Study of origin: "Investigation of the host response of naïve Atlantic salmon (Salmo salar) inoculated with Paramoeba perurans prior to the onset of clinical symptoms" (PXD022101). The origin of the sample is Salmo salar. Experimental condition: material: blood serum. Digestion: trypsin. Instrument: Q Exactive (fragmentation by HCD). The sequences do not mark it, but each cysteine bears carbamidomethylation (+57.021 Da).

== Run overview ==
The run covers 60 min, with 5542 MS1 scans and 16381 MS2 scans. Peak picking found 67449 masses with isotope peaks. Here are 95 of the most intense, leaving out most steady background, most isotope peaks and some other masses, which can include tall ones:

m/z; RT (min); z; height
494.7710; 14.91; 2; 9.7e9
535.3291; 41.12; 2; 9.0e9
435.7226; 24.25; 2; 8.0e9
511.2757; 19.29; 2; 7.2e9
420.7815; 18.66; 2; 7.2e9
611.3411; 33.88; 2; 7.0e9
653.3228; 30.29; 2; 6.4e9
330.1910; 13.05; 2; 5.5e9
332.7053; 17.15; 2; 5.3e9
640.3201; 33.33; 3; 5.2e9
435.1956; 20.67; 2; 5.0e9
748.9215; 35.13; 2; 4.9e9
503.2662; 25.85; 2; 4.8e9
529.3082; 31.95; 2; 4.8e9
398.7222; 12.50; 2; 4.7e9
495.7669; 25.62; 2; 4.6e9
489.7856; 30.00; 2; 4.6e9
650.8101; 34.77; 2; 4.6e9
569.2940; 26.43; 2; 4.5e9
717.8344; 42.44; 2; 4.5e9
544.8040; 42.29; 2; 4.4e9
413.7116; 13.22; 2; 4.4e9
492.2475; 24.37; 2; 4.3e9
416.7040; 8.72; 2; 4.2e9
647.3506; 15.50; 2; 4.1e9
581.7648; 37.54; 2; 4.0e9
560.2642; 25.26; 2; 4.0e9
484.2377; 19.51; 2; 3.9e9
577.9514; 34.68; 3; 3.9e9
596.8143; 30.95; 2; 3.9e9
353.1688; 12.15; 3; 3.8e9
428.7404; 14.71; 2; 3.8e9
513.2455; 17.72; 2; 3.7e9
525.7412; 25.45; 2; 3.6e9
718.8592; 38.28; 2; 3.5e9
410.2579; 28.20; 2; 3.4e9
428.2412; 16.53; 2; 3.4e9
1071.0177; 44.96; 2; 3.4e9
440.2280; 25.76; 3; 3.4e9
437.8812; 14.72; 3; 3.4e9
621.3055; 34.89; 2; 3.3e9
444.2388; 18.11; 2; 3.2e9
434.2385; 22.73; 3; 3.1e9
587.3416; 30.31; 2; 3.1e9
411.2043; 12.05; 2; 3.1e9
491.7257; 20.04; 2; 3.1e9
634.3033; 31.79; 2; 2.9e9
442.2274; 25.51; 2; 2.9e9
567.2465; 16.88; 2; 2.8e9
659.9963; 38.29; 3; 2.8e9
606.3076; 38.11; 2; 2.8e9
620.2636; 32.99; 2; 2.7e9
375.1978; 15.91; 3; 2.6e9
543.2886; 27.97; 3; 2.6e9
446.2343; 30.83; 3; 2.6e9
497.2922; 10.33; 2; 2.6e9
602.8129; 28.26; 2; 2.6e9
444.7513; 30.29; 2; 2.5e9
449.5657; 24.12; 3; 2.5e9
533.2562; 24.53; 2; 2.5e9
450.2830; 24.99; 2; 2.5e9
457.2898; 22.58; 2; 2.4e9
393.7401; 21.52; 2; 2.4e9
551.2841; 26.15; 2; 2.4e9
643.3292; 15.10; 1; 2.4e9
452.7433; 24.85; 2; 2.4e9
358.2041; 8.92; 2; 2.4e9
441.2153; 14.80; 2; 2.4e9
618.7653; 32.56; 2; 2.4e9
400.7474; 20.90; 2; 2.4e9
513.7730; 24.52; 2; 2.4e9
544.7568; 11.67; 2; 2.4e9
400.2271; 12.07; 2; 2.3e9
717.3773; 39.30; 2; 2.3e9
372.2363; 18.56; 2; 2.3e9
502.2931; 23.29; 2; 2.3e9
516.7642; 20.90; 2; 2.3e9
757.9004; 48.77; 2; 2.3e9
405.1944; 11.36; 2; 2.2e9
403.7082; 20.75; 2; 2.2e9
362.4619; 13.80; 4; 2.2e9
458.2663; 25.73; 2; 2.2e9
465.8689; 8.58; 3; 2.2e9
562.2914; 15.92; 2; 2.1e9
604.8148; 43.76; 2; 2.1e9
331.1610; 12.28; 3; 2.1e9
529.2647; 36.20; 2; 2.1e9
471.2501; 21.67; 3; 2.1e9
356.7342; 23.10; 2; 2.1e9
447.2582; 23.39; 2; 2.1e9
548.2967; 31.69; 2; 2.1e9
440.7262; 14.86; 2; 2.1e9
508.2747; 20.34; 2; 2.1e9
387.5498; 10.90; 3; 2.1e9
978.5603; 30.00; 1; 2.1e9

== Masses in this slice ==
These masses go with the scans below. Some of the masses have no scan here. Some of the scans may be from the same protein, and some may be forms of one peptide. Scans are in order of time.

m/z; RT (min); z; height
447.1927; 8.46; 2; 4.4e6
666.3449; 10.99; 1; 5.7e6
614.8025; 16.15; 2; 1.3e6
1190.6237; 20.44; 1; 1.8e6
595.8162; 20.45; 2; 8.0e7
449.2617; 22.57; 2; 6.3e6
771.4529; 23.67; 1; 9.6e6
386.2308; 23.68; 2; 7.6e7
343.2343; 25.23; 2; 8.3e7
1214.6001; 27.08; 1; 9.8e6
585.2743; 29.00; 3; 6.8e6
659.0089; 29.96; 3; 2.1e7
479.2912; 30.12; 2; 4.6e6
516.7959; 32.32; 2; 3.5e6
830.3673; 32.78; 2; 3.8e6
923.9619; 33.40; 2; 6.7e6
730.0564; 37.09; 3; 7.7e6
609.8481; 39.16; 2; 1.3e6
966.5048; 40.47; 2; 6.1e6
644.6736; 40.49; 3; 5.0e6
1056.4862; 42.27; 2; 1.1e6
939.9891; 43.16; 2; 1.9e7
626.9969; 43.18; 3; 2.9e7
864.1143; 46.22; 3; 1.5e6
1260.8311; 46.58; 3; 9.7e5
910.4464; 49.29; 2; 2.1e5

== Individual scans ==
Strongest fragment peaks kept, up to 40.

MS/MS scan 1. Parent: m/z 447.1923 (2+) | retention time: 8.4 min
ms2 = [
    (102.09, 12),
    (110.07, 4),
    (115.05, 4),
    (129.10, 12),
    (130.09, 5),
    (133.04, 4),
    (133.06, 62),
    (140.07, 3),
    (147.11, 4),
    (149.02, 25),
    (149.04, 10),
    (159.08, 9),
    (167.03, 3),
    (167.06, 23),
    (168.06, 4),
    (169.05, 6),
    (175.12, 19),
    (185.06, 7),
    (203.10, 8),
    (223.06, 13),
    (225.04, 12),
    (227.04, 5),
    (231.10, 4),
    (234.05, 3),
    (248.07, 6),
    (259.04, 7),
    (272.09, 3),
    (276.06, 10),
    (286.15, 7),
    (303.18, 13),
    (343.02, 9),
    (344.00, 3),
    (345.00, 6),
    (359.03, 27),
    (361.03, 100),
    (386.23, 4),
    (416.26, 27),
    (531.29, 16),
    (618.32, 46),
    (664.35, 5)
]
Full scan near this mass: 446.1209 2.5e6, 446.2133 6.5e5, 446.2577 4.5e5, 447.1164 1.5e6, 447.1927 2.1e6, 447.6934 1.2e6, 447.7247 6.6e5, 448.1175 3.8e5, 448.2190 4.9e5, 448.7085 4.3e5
Assignment: DCSDIQR - 99%
Protein: Fibrinogen alpha chain isoform X1 (fga, A0A1S3SBW9)
Annotation: 618.32 is y5 | 416.26 is y3 | 175.12 is y1 | 531.29 is y4 | 303.18 is y2 | 276.06 is b2 | 286.15 is y2-NH3 | 248.07 is a2 | 133.04 is Imm-C(cam)

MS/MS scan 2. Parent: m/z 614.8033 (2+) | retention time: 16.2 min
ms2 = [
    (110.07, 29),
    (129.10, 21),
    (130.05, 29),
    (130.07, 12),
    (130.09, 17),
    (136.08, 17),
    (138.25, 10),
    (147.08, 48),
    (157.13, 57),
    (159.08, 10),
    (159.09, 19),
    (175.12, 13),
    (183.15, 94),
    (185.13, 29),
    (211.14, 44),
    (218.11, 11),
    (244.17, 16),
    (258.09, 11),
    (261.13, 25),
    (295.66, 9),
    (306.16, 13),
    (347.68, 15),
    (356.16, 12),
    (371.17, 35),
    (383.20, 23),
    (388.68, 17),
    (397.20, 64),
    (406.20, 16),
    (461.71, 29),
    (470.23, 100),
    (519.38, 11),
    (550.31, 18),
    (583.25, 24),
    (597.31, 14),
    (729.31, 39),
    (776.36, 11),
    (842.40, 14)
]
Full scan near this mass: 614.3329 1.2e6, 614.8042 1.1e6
Assignment: no confident match

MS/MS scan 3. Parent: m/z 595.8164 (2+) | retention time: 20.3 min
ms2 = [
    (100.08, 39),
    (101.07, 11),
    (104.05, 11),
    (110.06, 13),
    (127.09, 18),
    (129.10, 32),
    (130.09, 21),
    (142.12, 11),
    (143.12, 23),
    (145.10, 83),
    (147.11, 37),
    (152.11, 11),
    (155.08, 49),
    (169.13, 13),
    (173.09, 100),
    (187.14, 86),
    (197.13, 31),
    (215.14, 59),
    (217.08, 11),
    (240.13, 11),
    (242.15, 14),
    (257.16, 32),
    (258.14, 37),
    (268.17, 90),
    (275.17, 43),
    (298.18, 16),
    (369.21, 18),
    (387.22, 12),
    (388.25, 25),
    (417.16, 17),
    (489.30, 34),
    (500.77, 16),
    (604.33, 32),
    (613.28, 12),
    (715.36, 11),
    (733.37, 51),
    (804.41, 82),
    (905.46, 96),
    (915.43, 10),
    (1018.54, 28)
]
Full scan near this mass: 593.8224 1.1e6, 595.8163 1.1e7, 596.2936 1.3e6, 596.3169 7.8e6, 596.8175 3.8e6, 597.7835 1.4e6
Assignment: ATLTAEDTLQK - 99%
Protein: Apolipoprotein A-IV (APOA4, B5XCQ3)
Annotation: 173.09 is b2 | 905.46 is y8 | 268.17 is b3-H2O | 187.14 is internal TL-CO | 145.10 is a2 | 804.41 is y7 | 215.14 is internal TL | 733.37 is y6 | 155.08 is b2-H2O | 275.17 is y2 | 147.11 is y1 | 258.14 is y2-NH3 | 489.30 is y4 | 257.16 is y2-H2O | 129.10 is y1-H2O | 604.33 is y5 | 197.13 is internal TL-H2O | 1018.54 is y9 | 388.25 is y3 | 130.09 is y1-NH3 | 369.21 is b4-H2O | 417.16 is internal TAED | 500.77 is y9-H2O²⁺ | 242.15 is internal LQ | 387.22 is b4 | 101.07 is Imm-Q | 715.36 is y6-H2O | 217.08 is internal DT

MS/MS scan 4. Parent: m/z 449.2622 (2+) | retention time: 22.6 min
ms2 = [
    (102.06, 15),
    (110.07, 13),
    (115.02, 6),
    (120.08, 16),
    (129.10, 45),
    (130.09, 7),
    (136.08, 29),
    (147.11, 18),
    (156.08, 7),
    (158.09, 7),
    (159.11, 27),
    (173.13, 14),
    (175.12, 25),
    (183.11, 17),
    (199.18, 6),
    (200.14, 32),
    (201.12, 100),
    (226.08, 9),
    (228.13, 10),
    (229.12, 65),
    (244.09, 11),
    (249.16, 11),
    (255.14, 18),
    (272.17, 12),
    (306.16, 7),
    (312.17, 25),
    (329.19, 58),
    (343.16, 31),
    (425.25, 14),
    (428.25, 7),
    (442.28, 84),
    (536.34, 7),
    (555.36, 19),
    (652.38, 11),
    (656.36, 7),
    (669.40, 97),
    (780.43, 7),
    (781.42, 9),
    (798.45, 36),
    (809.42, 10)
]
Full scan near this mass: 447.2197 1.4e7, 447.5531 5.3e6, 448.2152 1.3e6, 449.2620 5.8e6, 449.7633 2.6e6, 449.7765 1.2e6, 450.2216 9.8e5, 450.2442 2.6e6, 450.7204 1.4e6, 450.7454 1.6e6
Assignment: VENILGPR - 99%
Protein: Collagen alpha-1(XXII) chain isoform X1 (LOC106570233, A0A1S3M3L4)
Annotation: 201.12 is a2 | 669.40 is y6 | 442.28 is y4 | 229.12 is b2 | 329.19 is y3 | 798.45 is y7 | 200.14 is internal NI-CO | 343.16 is b3 | 175.12 is y1 | 312.17 is y3-NH3 | 555.36 is y5 | 255.14 is y2-NH3 | 102.06 is Imm-E | 425.25 is y4-NH3 | 272.17 is y2 | 652.38 is y6-NH3 | 244.09 is internal EN | 228.13 is internal NI | 226.08 is internal EN-H2O | 781.42 is y7-NH3 | 158.09 is y1-NH3

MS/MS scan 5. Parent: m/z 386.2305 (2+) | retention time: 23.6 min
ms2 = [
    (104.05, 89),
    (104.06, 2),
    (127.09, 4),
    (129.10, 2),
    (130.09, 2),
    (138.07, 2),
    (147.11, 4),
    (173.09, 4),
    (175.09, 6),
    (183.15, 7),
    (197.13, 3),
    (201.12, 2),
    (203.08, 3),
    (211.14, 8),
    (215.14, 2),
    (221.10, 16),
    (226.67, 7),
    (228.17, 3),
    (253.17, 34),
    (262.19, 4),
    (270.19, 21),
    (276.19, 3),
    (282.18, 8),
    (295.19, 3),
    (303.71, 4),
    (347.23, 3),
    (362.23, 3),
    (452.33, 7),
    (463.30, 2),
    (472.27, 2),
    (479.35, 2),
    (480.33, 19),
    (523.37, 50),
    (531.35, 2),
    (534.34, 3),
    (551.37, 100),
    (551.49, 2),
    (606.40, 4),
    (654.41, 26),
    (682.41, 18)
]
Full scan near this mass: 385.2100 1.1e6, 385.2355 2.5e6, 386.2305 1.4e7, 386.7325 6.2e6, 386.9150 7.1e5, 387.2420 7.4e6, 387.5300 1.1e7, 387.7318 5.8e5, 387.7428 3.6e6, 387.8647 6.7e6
Assignment: IRPLAMA - 95%
Protein: Fibrinogen alpha chain isoform X1 (fga, A0A1S3SBW9)
Annotation: 551.37 is b5 | 104.05 is Imm-M | 523.37 is a5 | 253.17 is b2-NH3 | 654.41 is a6 | 270.19 is b2 | 480.33 is b4 | 682.41 is b6 | 221.10 is y2 | 211.14 is internal PL | 282.18 is internal PLA | 183.15 is internal PL-CO | 452.33 is a4 | 276.19 is b5²⁺ | 203.08 is y2-H2O | 534.34 is b5-NH3 | 463.30 is b4-NH3

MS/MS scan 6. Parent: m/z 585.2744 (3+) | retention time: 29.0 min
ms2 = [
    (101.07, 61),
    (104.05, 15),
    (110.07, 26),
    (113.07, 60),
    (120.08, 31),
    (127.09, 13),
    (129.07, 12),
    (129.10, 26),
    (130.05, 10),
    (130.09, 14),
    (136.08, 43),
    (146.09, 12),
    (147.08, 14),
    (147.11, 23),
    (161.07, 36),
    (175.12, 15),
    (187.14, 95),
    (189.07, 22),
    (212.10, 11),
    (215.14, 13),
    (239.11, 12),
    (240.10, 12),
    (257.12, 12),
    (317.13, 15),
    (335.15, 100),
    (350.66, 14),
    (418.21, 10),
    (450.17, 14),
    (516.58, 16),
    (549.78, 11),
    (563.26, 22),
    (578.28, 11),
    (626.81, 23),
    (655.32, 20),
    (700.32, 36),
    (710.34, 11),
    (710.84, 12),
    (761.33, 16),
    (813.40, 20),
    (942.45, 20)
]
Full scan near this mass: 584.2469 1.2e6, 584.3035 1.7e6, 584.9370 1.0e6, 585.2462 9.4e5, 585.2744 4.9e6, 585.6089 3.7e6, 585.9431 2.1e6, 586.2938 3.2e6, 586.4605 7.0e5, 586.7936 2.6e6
Assignment: GMQQGPGGVELHLDCR - 99%
Protein: Thrombospondin-4-B (LOC106568354, A0ABM3CPI8)
Annotation: 335.15 is y2 | 101.07 is Imm-Q | 161.07 is a2 | 700.32 is y5 | 110.07 is Imm-H | 626.81 is y11²⁺ | 189.07 is b2 | 563.26 is y4 | 942.45 is y7 | 655.32 is y12²⁺ | 813.40 is y6 | 175.12 is y1 | 317.13 is b3 | 104.05 is Imm-M | 450.17 is y3 | 350.66 is y5²⁺ | 710.84 is y13-NH3²⁺ | 257.12 is internal QQ | 578.28 is y10²⁺ | 212.10 is internal GPG | 710.34 is b14²⁺ | 549.78 is y9²⁺

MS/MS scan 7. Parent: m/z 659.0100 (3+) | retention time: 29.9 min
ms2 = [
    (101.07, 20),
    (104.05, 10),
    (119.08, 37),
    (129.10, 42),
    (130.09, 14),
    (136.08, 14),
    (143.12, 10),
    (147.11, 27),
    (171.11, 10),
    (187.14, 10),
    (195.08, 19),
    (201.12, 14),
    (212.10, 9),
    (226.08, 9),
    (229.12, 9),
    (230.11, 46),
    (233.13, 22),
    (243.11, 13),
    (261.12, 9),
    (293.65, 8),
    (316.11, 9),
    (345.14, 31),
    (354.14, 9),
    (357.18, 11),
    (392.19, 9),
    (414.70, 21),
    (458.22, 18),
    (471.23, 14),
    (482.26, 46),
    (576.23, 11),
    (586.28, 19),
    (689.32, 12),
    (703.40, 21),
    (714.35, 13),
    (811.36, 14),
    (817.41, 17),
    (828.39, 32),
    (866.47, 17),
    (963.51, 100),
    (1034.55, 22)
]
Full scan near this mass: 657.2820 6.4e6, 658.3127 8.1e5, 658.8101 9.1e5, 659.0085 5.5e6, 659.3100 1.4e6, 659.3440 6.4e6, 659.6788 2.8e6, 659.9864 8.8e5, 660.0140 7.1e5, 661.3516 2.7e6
Assignment: TQDLQQNLAPYGEELKK - 99%
Protein: Apolipoprotein A-IV (APOA4, B5XCQ3)
Annotation: 963.51 is y8 | 482.26 is y8²⁺ | 230.11 is b2 | 129.10 is y1-H2O | 828.39 is b7 | 345.14 is b3 | 147.11 is y1 | 233.13 is internal PY-CO | 1034.55 is y9 | 703.40 is y6 | 101.07 is Imm-Q | 586.28 is b5 | 458.22 is b4 | 866.47 is y7 | 130.09 is y1-NH3 | 201.12 is internal DL-CO | 811.36 is b7-NH3 | 136.08 is Imm-Y | 714.35 is b6 | 243.11 is internal QN | 689.32 is internal PYGEEL | 576.23 is internal PYGEE | 357.18 is internal QDL | 261.12 is internal PY | 229.12 is internal DL | 212.10 is b2-H2O | 316.11 is internal GEE

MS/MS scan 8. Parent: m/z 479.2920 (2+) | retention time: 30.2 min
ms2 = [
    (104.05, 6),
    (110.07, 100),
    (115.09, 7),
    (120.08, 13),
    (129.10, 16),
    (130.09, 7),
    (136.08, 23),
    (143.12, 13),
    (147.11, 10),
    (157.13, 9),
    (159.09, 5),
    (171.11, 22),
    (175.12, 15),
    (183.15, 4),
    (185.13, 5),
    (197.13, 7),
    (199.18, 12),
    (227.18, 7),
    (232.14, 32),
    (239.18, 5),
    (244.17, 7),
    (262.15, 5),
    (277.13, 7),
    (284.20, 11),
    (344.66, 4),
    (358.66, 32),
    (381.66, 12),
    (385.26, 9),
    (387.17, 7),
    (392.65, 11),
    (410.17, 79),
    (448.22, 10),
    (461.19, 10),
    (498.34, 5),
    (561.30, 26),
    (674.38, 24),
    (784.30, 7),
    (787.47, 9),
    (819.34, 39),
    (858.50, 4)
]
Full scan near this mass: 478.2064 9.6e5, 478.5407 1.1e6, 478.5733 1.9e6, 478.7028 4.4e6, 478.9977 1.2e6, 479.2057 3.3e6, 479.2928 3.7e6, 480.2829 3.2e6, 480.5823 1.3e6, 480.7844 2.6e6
Assignment: VAILLTDGR - 99%
Protein: Collagen alpha-1(XXII) chain isoform X1 (LOC106570233, A0A1S3M3L4)
Annotation: 232.14 is y2 | 561.30 is y5 | 674.38 is y6 | 171.11 is b2 | 175.12 is y1 | 143.12 is a2 | 284.20 is b3 | 448.22 is y4 | 787.47 is y7 | 858.50 is y8

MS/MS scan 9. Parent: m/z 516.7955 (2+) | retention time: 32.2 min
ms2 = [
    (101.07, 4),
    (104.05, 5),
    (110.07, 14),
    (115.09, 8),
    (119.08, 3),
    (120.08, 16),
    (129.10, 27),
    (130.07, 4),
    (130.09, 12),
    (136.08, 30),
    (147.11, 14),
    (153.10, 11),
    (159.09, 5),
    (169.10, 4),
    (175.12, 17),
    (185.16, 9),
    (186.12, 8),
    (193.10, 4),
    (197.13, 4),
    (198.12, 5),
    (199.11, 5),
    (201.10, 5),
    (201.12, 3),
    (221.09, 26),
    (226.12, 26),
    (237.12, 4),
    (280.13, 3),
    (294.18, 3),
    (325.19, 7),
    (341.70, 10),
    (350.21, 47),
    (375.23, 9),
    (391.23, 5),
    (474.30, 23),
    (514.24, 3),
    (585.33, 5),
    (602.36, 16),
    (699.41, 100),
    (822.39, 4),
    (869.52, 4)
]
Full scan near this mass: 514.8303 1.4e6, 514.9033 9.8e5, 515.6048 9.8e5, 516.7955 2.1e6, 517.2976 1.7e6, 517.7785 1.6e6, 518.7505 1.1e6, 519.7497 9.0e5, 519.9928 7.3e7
Assignment: YGIPQVSIR - 99%
Protein: Collagen alpha-1(XXII) chain isoform X1 (LOC106570233, A0A1S3M3L4)
Annotation: 699.41 is y6 | 350.21 is y6²⁺ | 136.08 is Imm-Y | 226.12 is internal PQ | 221.09 is b2 | 474.30 is y4 | 175.12 is y1 | 602.36 is y5 | 341.70 is y6-NH3²⁺ | 375.23 is y3 | 325.19 is internal PQV | 585.33 is y5-NH3 | 198.12 is internal PQ-CO | 193.10 is a2 | 869.52 is y8 | 101.07 is Imm-Q | 201.12 is internal SI

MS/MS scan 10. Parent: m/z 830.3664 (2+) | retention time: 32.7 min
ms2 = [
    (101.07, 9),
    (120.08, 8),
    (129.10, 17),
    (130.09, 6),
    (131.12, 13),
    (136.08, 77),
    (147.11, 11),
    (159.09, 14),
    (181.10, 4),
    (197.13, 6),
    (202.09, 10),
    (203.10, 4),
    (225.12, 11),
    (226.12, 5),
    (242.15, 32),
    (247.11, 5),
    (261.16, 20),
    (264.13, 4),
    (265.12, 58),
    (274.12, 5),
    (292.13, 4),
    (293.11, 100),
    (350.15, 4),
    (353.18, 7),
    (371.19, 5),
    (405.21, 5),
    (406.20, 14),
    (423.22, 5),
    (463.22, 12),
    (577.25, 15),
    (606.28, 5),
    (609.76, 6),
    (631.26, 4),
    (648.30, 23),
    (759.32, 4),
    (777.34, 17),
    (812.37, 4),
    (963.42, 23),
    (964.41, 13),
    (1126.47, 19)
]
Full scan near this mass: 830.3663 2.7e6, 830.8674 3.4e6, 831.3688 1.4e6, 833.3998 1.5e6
Assignment: YELQYWEANSDNK - 99%
Protein: Receptor-type tyrosine-protein phosphatase F (LOC106569653, A0ABM3CV27)
Annotation: 293.11 is b2 | 136.08 is Imm-Y | 265.12 is a2 | 242.15 is internal LQ | 963.42 is y8 | 648.30 is y6 | 261.16 is y2 | 1126.47 is y9 | 777.34 is y7 | 129.10 is y1-H2O | 577.25 is y5 | 159.09 is Imm-W | 406.20 is b3 | 463.22 is y4 | 147.11 is y1 | 101.07 is Imm-Q | 353.18 is internal ELQ-H2O | 130.09 is y1-NH3 | 405.21 is internal LQY | 371.19 is internal ELQ | 292.13 is internal QY | 350.15 is internal YW | 631.26 is y6-NH3 | 264.13 is internal QY-CO

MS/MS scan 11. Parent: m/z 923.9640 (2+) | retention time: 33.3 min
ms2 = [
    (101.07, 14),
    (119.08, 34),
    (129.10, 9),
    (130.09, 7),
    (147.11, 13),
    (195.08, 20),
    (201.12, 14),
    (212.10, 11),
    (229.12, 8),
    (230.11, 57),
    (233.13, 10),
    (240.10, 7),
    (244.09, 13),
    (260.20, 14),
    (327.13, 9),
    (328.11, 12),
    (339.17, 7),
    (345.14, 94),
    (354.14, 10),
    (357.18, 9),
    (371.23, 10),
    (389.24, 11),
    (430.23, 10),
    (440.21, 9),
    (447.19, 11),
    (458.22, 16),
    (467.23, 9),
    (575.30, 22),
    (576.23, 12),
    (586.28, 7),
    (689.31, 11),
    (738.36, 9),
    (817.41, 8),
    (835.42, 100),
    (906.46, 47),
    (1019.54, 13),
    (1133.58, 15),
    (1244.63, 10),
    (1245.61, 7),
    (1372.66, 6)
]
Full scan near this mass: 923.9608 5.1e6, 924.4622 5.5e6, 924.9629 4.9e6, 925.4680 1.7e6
Relative to scan 7, the neutral mass is about 128.09 Da lighter. The peaks in common include that scan's b2, b3, b4, b5 and y1. Shifted by that mass: scan 7's y6 to 575.30 (y5 here), y7 to 738.36 (y6 here), y8 to 835.42 (y7 here), y9 to 906.46 (y8 here).
Assignment: TQDLQQNLAPYGEELK - 99%
Protein: Apolipoprotein A-IV (APOA4, B5XCQ3)
Annotation: 835.42 is y7 | 345.14 is b3 | 230.11 is b2 | 906.46 is y8 | 575.30 is y5 | 458.22 is b4 | 1133.58 is y10 | 101.07 is Imm-Q | 260.20 is y2 | 201.12 is internal DL-CO | 244.09 is internal QD | 147.11 is y1 | 1019.54 is y9 | 328.11 is b3-NH3 | 576.23 is internal PYGEE | 447.19 is internal PYGE | 689.31 is internal PYGEEL | 389.24 is y3 | 212.10 is b2-H2O | 430.23 is a4 | 371.23 is y3-H2O | 1244.63 is y11-NH3 | 357.18 is internal QDL | 129.10 is y1-H2O | 440.21 is b4-H2O | 738.36 is y6 | 327.13 is b3-H2O | 229.12 is internal DL | 817.41 is y7-H2O | 130.09 is y1-NH3 | 586.28 is b5 | 1372.66 is y12-NH3

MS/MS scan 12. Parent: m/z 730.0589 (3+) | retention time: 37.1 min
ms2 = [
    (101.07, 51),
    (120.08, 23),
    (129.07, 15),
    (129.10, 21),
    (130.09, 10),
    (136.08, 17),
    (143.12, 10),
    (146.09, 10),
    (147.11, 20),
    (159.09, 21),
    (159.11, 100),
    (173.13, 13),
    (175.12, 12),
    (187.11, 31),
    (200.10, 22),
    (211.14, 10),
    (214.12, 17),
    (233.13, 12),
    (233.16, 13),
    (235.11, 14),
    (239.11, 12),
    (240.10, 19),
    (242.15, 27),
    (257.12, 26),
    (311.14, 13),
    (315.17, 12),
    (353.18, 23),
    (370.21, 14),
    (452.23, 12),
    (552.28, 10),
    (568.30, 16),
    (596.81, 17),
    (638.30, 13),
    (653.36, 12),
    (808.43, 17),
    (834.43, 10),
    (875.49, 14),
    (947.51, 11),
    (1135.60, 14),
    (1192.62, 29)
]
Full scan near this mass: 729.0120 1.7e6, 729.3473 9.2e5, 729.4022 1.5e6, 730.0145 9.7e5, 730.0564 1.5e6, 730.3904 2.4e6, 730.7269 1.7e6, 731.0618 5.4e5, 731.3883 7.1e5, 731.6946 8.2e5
Assignment: SVQQLQAQLGPYTEELKQK - 90%
Protein: Apolipoprotein A-IV (APOA4, B5XCQ3)
Annotation: 159.11 is a2 | 101.07 is Imm-Q | 187.11 is b2 | 1192.62 is y10 | 242.15 is internal QL | 257.12 is internal QQ | 200.10 is internal QA | 129.10 is y1-H2O | 147.11 is y1 | 136.08 is Imm-Y | 808.43 is y14-NH3²⁺ | 596.81 is y10²⁺ | 568.30 is y9²⁺ | 370.21 is internal QQL | 1135.60 is y9 | 875.49 is y7 | 315.17 is b3 | 653.36 is y11²⁺ | 130.09 is y1-NH3

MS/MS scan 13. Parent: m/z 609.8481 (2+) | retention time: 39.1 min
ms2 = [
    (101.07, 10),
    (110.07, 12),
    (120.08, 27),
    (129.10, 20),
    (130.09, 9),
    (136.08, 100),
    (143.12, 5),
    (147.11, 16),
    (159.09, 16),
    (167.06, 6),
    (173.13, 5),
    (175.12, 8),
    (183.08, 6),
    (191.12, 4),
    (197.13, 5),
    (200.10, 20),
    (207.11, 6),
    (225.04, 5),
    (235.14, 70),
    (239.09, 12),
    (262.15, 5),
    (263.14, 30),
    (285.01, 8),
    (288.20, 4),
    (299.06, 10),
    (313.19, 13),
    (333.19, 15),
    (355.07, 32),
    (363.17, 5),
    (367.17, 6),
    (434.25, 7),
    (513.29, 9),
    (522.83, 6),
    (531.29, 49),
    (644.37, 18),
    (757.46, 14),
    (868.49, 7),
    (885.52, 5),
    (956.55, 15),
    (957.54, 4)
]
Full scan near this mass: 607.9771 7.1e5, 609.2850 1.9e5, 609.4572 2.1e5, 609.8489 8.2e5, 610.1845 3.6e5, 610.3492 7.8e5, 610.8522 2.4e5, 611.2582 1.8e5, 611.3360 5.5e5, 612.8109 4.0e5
Assignment: VYAQILPTWK - 99%
Protein: Phospholipase A and acyltransferase 1 isoform X1 (TIG3, B5X783)
Annotation: 136.08 is Imm-Y | 235.14 is a2 | 531.29 is y4 | 263.14 is b2 | 200.10 is internal AQ | 129.10 is y1-H2O | 644.37 is y5 | 159.09 is Imm-W | 147.11 is y1 | 956.55 is y8 | 333.19 is y2 | 757.46 is y6 | 313.19 is internal AQI | 101.07 is Imm-Q | 513.29 is y4-H2O | 130.09 is y1-NH3 | 868.49 is b8-H2O | 363.17 is internal YAQ | 885.52 is y7

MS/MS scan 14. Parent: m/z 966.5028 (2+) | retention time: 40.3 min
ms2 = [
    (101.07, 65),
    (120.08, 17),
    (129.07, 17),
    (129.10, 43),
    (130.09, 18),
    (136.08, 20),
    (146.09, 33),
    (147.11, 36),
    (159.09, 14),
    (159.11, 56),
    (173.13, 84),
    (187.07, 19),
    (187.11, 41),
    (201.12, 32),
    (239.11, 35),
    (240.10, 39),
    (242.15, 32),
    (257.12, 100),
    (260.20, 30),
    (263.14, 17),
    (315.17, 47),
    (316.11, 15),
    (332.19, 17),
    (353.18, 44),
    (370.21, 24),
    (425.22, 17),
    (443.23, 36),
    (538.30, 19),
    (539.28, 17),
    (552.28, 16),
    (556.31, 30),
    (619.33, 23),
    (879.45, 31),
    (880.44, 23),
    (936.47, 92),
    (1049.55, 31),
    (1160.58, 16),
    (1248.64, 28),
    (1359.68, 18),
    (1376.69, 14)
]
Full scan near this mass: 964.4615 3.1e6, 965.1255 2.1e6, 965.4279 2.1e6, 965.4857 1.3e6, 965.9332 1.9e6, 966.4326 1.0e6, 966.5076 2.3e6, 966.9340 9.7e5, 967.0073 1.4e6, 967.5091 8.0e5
Against scan 12, the neutral mass is about 256.16 Da lighter. Recurring here: that scan's b2, b3 and y1. Shifted by that mass: scan 12's y7 to 619.33 (y5 here), y9 to 879.45 (y7 here), y10 to 936.47 (y8 here).
Assignment: SVQQLQAQLGPYTEELK - 99%
Protein: Apolipoprotein A-IV (APOA4, B5XCQ3)
Annotation: 257.12 is internal QQ | 936.47 is y8 | 101.07 is Imm-Q | 159.11 is a2 | 315.17 is b3 | 129.10 is y1-H2O | 187.11 is b2 | 147.11 is y1 | 443.23 is b4 | 242.15 is internal QL | 1049.55 is y9 | 879.45 is y7 | 556.31 is b5 | 260.20 is y2 | 1248.64 is y11 | 370.21 is internal QQL | 619.33 is y5 | 136.08 is Imm-Y | 538.30 is b5-H2O | 130.09 is y1-NH3 | 1359.68 is y12-NH3 | 539.28 is b5-NH3 | 425.22 is b4-H2O | 1160.58 is y10-NH3

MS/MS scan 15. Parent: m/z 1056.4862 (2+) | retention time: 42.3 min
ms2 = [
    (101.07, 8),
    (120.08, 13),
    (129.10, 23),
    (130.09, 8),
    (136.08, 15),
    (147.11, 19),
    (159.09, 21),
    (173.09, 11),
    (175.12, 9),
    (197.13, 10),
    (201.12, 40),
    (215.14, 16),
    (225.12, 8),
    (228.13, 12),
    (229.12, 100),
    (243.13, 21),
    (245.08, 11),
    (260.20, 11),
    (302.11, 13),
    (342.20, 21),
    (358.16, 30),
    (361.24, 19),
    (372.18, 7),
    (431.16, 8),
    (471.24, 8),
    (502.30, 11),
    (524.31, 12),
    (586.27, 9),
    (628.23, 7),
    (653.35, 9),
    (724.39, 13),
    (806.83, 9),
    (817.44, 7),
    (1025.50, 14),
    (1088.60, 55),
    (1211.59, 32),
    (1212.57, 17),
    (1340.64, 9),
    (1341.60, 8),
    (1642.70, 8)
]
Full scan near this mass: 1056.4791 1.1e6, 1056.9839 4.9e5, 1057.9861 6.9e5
Assignment: VELEDWEGEEATAEYTLK - 99%
Protein: Fibrinogen alpha chain isoform X1 (fga, A0A1S3SBW9)
Annotation: 229.12 is b2 | 201.12 is a2 | 1211.59 is y11 | 358.16 is internal LED | 129.10 is y1-H2O | 159.09 is Imm-W | 243.13 is internal EL | 342.20 is b3 | 361.24 is y3 | 147.11 is y1 | 215.14 is internal TL | 136.08 is Imm-Y | 302.11 is internal DW | 724.39 is y6 | 524.31 is y4 | 245.08 is internal ED | 260.20 is y2 | 173.09 is internal AT | 197.13 is internal TL-H2O | 586.27 is b5 | 653.35 is y5 | 225.12 is internal EL-H2O | 471.24 is b4 | 431.16 is internal EDW | 130.09 is y1-NH3 | 372.18 is internal ELE

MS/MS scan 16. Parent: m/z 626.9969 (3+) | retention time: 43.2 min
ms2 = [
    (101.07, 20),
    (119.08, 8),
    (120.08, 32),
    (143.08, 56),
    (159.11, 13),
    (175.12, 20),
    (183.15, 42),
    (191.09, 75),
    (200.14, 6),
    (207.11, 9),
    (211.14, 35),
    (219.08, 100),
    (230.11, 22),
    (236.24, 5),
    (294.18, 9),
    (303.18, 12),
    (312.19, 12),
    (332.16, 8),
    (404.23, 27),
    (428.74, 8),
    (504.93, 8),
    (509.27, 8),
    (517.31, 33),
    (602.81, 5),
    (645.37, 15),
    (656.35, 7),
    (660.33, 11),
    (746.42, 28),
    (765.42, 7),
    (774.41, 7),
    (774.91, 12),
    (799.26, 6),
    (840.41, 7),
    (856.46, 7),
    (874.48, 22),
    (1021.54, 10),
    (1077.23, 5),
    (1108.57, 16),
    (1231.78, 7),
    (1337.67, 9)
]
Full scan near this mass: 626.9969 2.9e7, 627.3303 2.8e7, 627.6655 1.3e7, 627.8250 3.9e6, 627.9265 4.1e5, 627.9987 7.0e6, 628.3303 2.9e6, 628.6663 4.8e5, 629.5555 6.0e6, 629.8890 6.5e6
Assignment: SMIPLTQSFQTQLTQR - 99%
Protein: Apolipoprotein A-IV (APOA4, B5XCQ3)
Annotation: 219.08 is b2 | 191.09 is a2 | 183.15 is internal IP-CO | 211.14 is internal IP | 517.31 is y4 | 120.08 is Imm-F | 746.42 is y6 | 404.23 is y3 | 874.48 is y7 | 230.11 is internal TQ | 175.12 is y1 | 101.07 is Imm-Q | 1108.57 is y9 | 645.37 is y5 | 312.19 is internal PLT | 303.18 is y2 | 774.91 is y13²⁺+i | 660.33 is y11-H2O²⁺ | 1021.54 is y8 | 294.18 is internal PLT-H2O | 428.74 is y7-H2O²⁺ | 332.16 is b3 | 856.46 is y7-H2O | 774.41 is y13²⁺

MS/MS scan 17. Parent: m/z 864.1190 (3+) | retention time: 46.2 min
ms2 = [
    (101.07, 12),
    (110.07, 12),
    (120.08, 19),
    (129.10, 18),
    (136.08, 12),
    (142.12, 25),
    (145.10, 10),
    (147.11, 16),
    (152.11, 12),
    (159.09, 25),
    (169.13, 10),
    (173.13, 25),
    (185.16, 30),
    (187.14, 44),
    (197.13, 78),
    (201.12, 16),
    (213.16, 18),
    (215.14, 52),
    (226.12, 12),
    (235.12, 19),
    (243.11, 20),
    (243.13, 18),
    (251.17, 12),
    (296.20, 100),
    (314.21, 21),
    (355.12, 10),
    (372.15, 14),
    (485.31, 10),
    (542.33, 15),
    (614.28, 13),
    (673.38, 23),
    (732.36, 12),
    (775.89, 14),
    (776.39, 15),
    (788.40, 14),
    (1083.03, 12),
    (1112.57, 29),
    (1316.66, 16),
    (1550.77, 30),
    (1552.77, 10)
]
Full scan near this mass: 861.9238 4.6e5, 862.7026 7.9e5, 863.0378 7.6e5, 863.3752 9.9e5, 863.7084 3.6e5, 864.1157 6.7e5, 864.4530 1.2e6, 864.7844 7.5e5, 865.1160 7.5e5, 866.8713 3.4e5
Assignment: LTVLEENQIPHGFPNIDMGPQLK - 90%
Protein: Receptor-type tyrosine-protein phosphatase F (LOC106569653, A0ABM3CV27)
Annotation: 296.20 is b3-H2O | 197.13 is b2-H2O | 215.14 is b2 | 187.14 is a2 | 185.16 is internal VL-CO | 1550.77 is y14 | 1112.57 is y10 | 173.13 is internal TV-CO | 673.38 is y6 | 314.21 is b3 | 243.11 is internal NQ | 235.12 is internal PH | 120.08 is Imm-F | 243.13 is internal LE | 129.10 is y1-H2O | 213.16 is internal VL | 201.12 is internal TV | 147.11 is y1 | 1316.66 is y12 | 776.39 is y14²⁺+i | 542.33 is y5 | 788.40 is y7 | 775.89 is y14²⁺ | 101.07 is Imm-Q | 226.12 is internal PQ | 110.07 is Imm-H | 485.31 is y4

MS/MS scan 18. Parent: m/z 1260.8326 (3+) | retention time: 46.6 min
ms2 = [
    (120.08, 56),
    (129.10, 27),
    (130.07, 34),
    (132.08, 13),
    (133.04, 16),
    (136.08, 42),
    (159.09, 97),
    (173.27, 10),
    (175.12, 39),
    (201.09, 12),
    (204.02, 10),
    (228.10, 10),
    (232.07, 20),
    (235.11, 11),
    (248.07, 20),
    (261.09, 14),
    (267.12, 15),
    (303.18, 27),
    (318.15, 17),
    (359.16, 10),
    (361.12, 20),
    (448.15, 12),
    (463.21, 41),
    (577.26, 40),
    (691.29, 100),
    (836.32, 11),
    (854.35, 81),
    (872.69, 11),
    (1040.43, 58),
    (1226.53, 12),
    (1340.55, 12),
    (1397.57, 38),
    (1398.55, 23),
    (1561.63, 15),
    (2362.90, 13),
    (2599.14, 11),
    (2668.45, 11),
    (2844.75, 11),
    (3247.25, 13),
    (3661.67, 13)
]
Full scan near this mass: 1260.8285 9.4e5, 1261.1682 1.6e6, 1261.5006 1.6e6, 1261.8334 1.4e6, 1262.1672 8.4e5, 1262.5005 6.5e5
Assignment: FSTFDKDNDQWEESCAEMYGGGWWYNNCQR - 90%
Protein: Fibrinogen alpha chain isoform X1 (fga, A0A1S3SBW9)
Annotation: 691.29 is y5 | 159.09 is Imm-W | 854.35 is y6 | 1040.43 is y7 | 120.08 is Imm-F | 136.08 is Imm-Y | 463.21 is y3 | 577.26 is y4 | 175.12 is y1 | 1397.57 is y11 | 303.18 is y2 | 232.07 is internal CA | 248.07 is internal SC | 361.12 is internal CAE | 318.15 is b3-H2O | 133.04 is Imm-C(cam) | 261.09 is internal EM | 1226.53 is y8 | 1340.55 is y10 | 201.09 is internal AE | 448.15 is internal ESCA | 235.11 is b2 | 359.16 is internal DKD

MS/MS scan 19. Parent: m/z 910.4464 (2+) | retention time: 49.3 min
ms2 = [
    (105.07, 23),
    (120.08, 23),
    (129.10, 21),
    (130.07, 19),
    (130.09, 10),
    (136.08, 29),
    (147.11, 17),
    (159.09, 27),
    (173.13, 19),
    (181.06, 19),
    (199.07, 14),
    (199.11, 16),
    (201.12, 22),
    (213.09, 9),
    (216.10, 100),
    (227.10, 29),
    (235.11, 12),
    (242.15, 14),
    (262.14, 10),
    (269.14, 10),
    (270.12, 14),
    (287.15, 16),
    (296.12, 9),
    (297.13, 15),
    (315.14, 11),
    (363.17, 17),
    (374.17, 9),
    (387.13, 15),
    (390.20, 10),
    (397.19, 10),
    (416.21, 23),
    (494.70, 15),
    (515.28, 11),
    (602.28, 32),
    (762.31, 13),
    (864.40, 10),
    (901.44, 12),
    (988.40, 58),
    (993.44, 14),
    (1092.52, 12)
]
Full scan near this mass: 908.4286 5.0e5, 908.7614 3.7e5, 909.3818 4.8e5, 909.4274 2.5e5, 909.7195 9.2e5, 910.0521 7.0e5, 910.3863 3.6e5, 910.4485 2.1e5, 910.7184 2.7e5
Assignment: QWVSNLVESFDVGPDK - 99%
Protein: Collagen alpha-1(XXII) chain isoform X1 (LOC106570233, A0A1S3M3L4)
Annotation: 159.09 is Imm-W | 120.08 is Imm-F | 416.21 is y4 | 129.10 is y1-H2O | 147.11 is y1 | 287.15 is a2 | 297.13 is b2-H2O | 993.44 is y9 | 1092.52 is y10 | 901.44 is parent-H2O²⁺ | 515.28 is y5 | 315.14 is b2 | 262.14 is y2 | 397.19 is b3-NH3 | 864.40 is y8 | 130.09 is y1-NH3

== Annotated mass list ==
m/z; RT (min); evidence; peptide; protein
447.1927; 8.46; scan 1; DCSDIQR; fga
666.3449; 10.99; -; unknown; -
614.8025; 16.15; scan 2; unknown; -
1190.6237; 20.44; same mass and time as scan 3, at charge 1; ATLTAEDTLQK; APOA4
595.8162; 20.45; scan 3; ATLTAEDTLQK; APOA4
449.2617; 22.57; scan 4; VENILGPR; Collagen alpha-1(XXII) chain isoform X1 (A0A1S3M3L4)
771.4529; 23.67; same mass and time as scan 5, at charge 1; IRPLAMA; fga
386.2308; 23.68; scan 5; IRPLAMA; fga
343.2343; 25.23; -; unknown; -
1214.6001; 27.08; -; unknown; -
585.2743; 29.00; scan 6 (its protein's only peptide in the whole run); GMQQGPGGVELHLDCR; Thrombospondin-4-B (A0ABM3CPI8) (rests on one peptide)
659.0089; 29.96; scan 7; TQDLQQNLAPYGEELKK; APOA4
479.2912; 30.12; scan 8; VAILLTDGR; Collagen alpha-1(XXII) chain isoform X1 (A0A1S3M3L4)
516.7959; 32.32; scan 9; YGIPQVSIR; Collagen alpha-1(XXII) chain isoform X1 (A0A1S3M3L4)
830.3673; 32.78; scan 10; YELQYWEANSDNK; Receptor-type tyrosine-protein phosphatase F (A0ABM3CV27)
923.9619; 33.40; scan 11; TQDLQQNLAPYGEELK; APOA4
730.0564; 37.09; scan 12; SVQQLQAQLGPYTEELKQK; APOA4
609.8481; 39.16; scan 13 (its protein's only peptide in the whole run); VYAQILPTWK; TIG3 (rests on one peptide)
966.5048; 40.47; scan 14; SVQQLQAQLGPYTEELK; APOA4
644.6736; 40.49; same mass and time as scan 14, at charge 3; SVQQLQAQLGPYTEELK; APOA4
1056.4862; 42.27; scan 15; VELEDWEGEEATAEYTLK; fga
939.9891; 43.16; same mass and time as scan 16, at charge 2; SMIPLTQSFQTQLTQR; APOA4
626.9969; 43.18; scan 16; SMIPLTQSFQTQLTQR; APOA4
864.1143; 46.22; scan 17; LTVLEENQIPHGFPNIDMGPQLK; Receptor-type tyrosine-protein phosphatase F (A0ABM3CV27)
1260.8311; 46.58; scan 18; FSTFDKDNDQWEESCAEMYGGGWWYNNCQR; fga
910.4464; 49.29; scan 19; QWVSNLVESFDVGPDK; Collagen alpha-1(XXII) chain isoform X1 (A0A1S3M3L4)

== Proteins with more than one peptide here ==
- Scans 1, 5, 15 and 18: 4 peptides of Fibrinogen alpha chain isoform X1 (fga, A0A1S3SBW9). These scans cover residues 492-498, 593-610, 659-688 and 734-740 of its 740 residues.
- Scans 3, 7, 11, 12, 14 and 16: 6 peptides of Apolipoprotein A-IV (APOA4, B5XCQ3). These scans cover residues 43-53, 170-188 and 199-231 of its 255 residues.
- Scans 4, 8, 9 and 19: 4 peptides of Collagen alpha-1(XXII) chain isoform X1 (LOC106570233, A0A1S3M3L4). These scans cover residues 60-75, 146-154, 257-264 and 322-330 of its 1624 residues.
- Scans 10 and 17: 2 peptides of Receptor-type tyrosine-protein phosphatase F (LOC106569653, A0ABM3CV27). These scans cover residues 126-148 and 553-565 of its 1920 residues.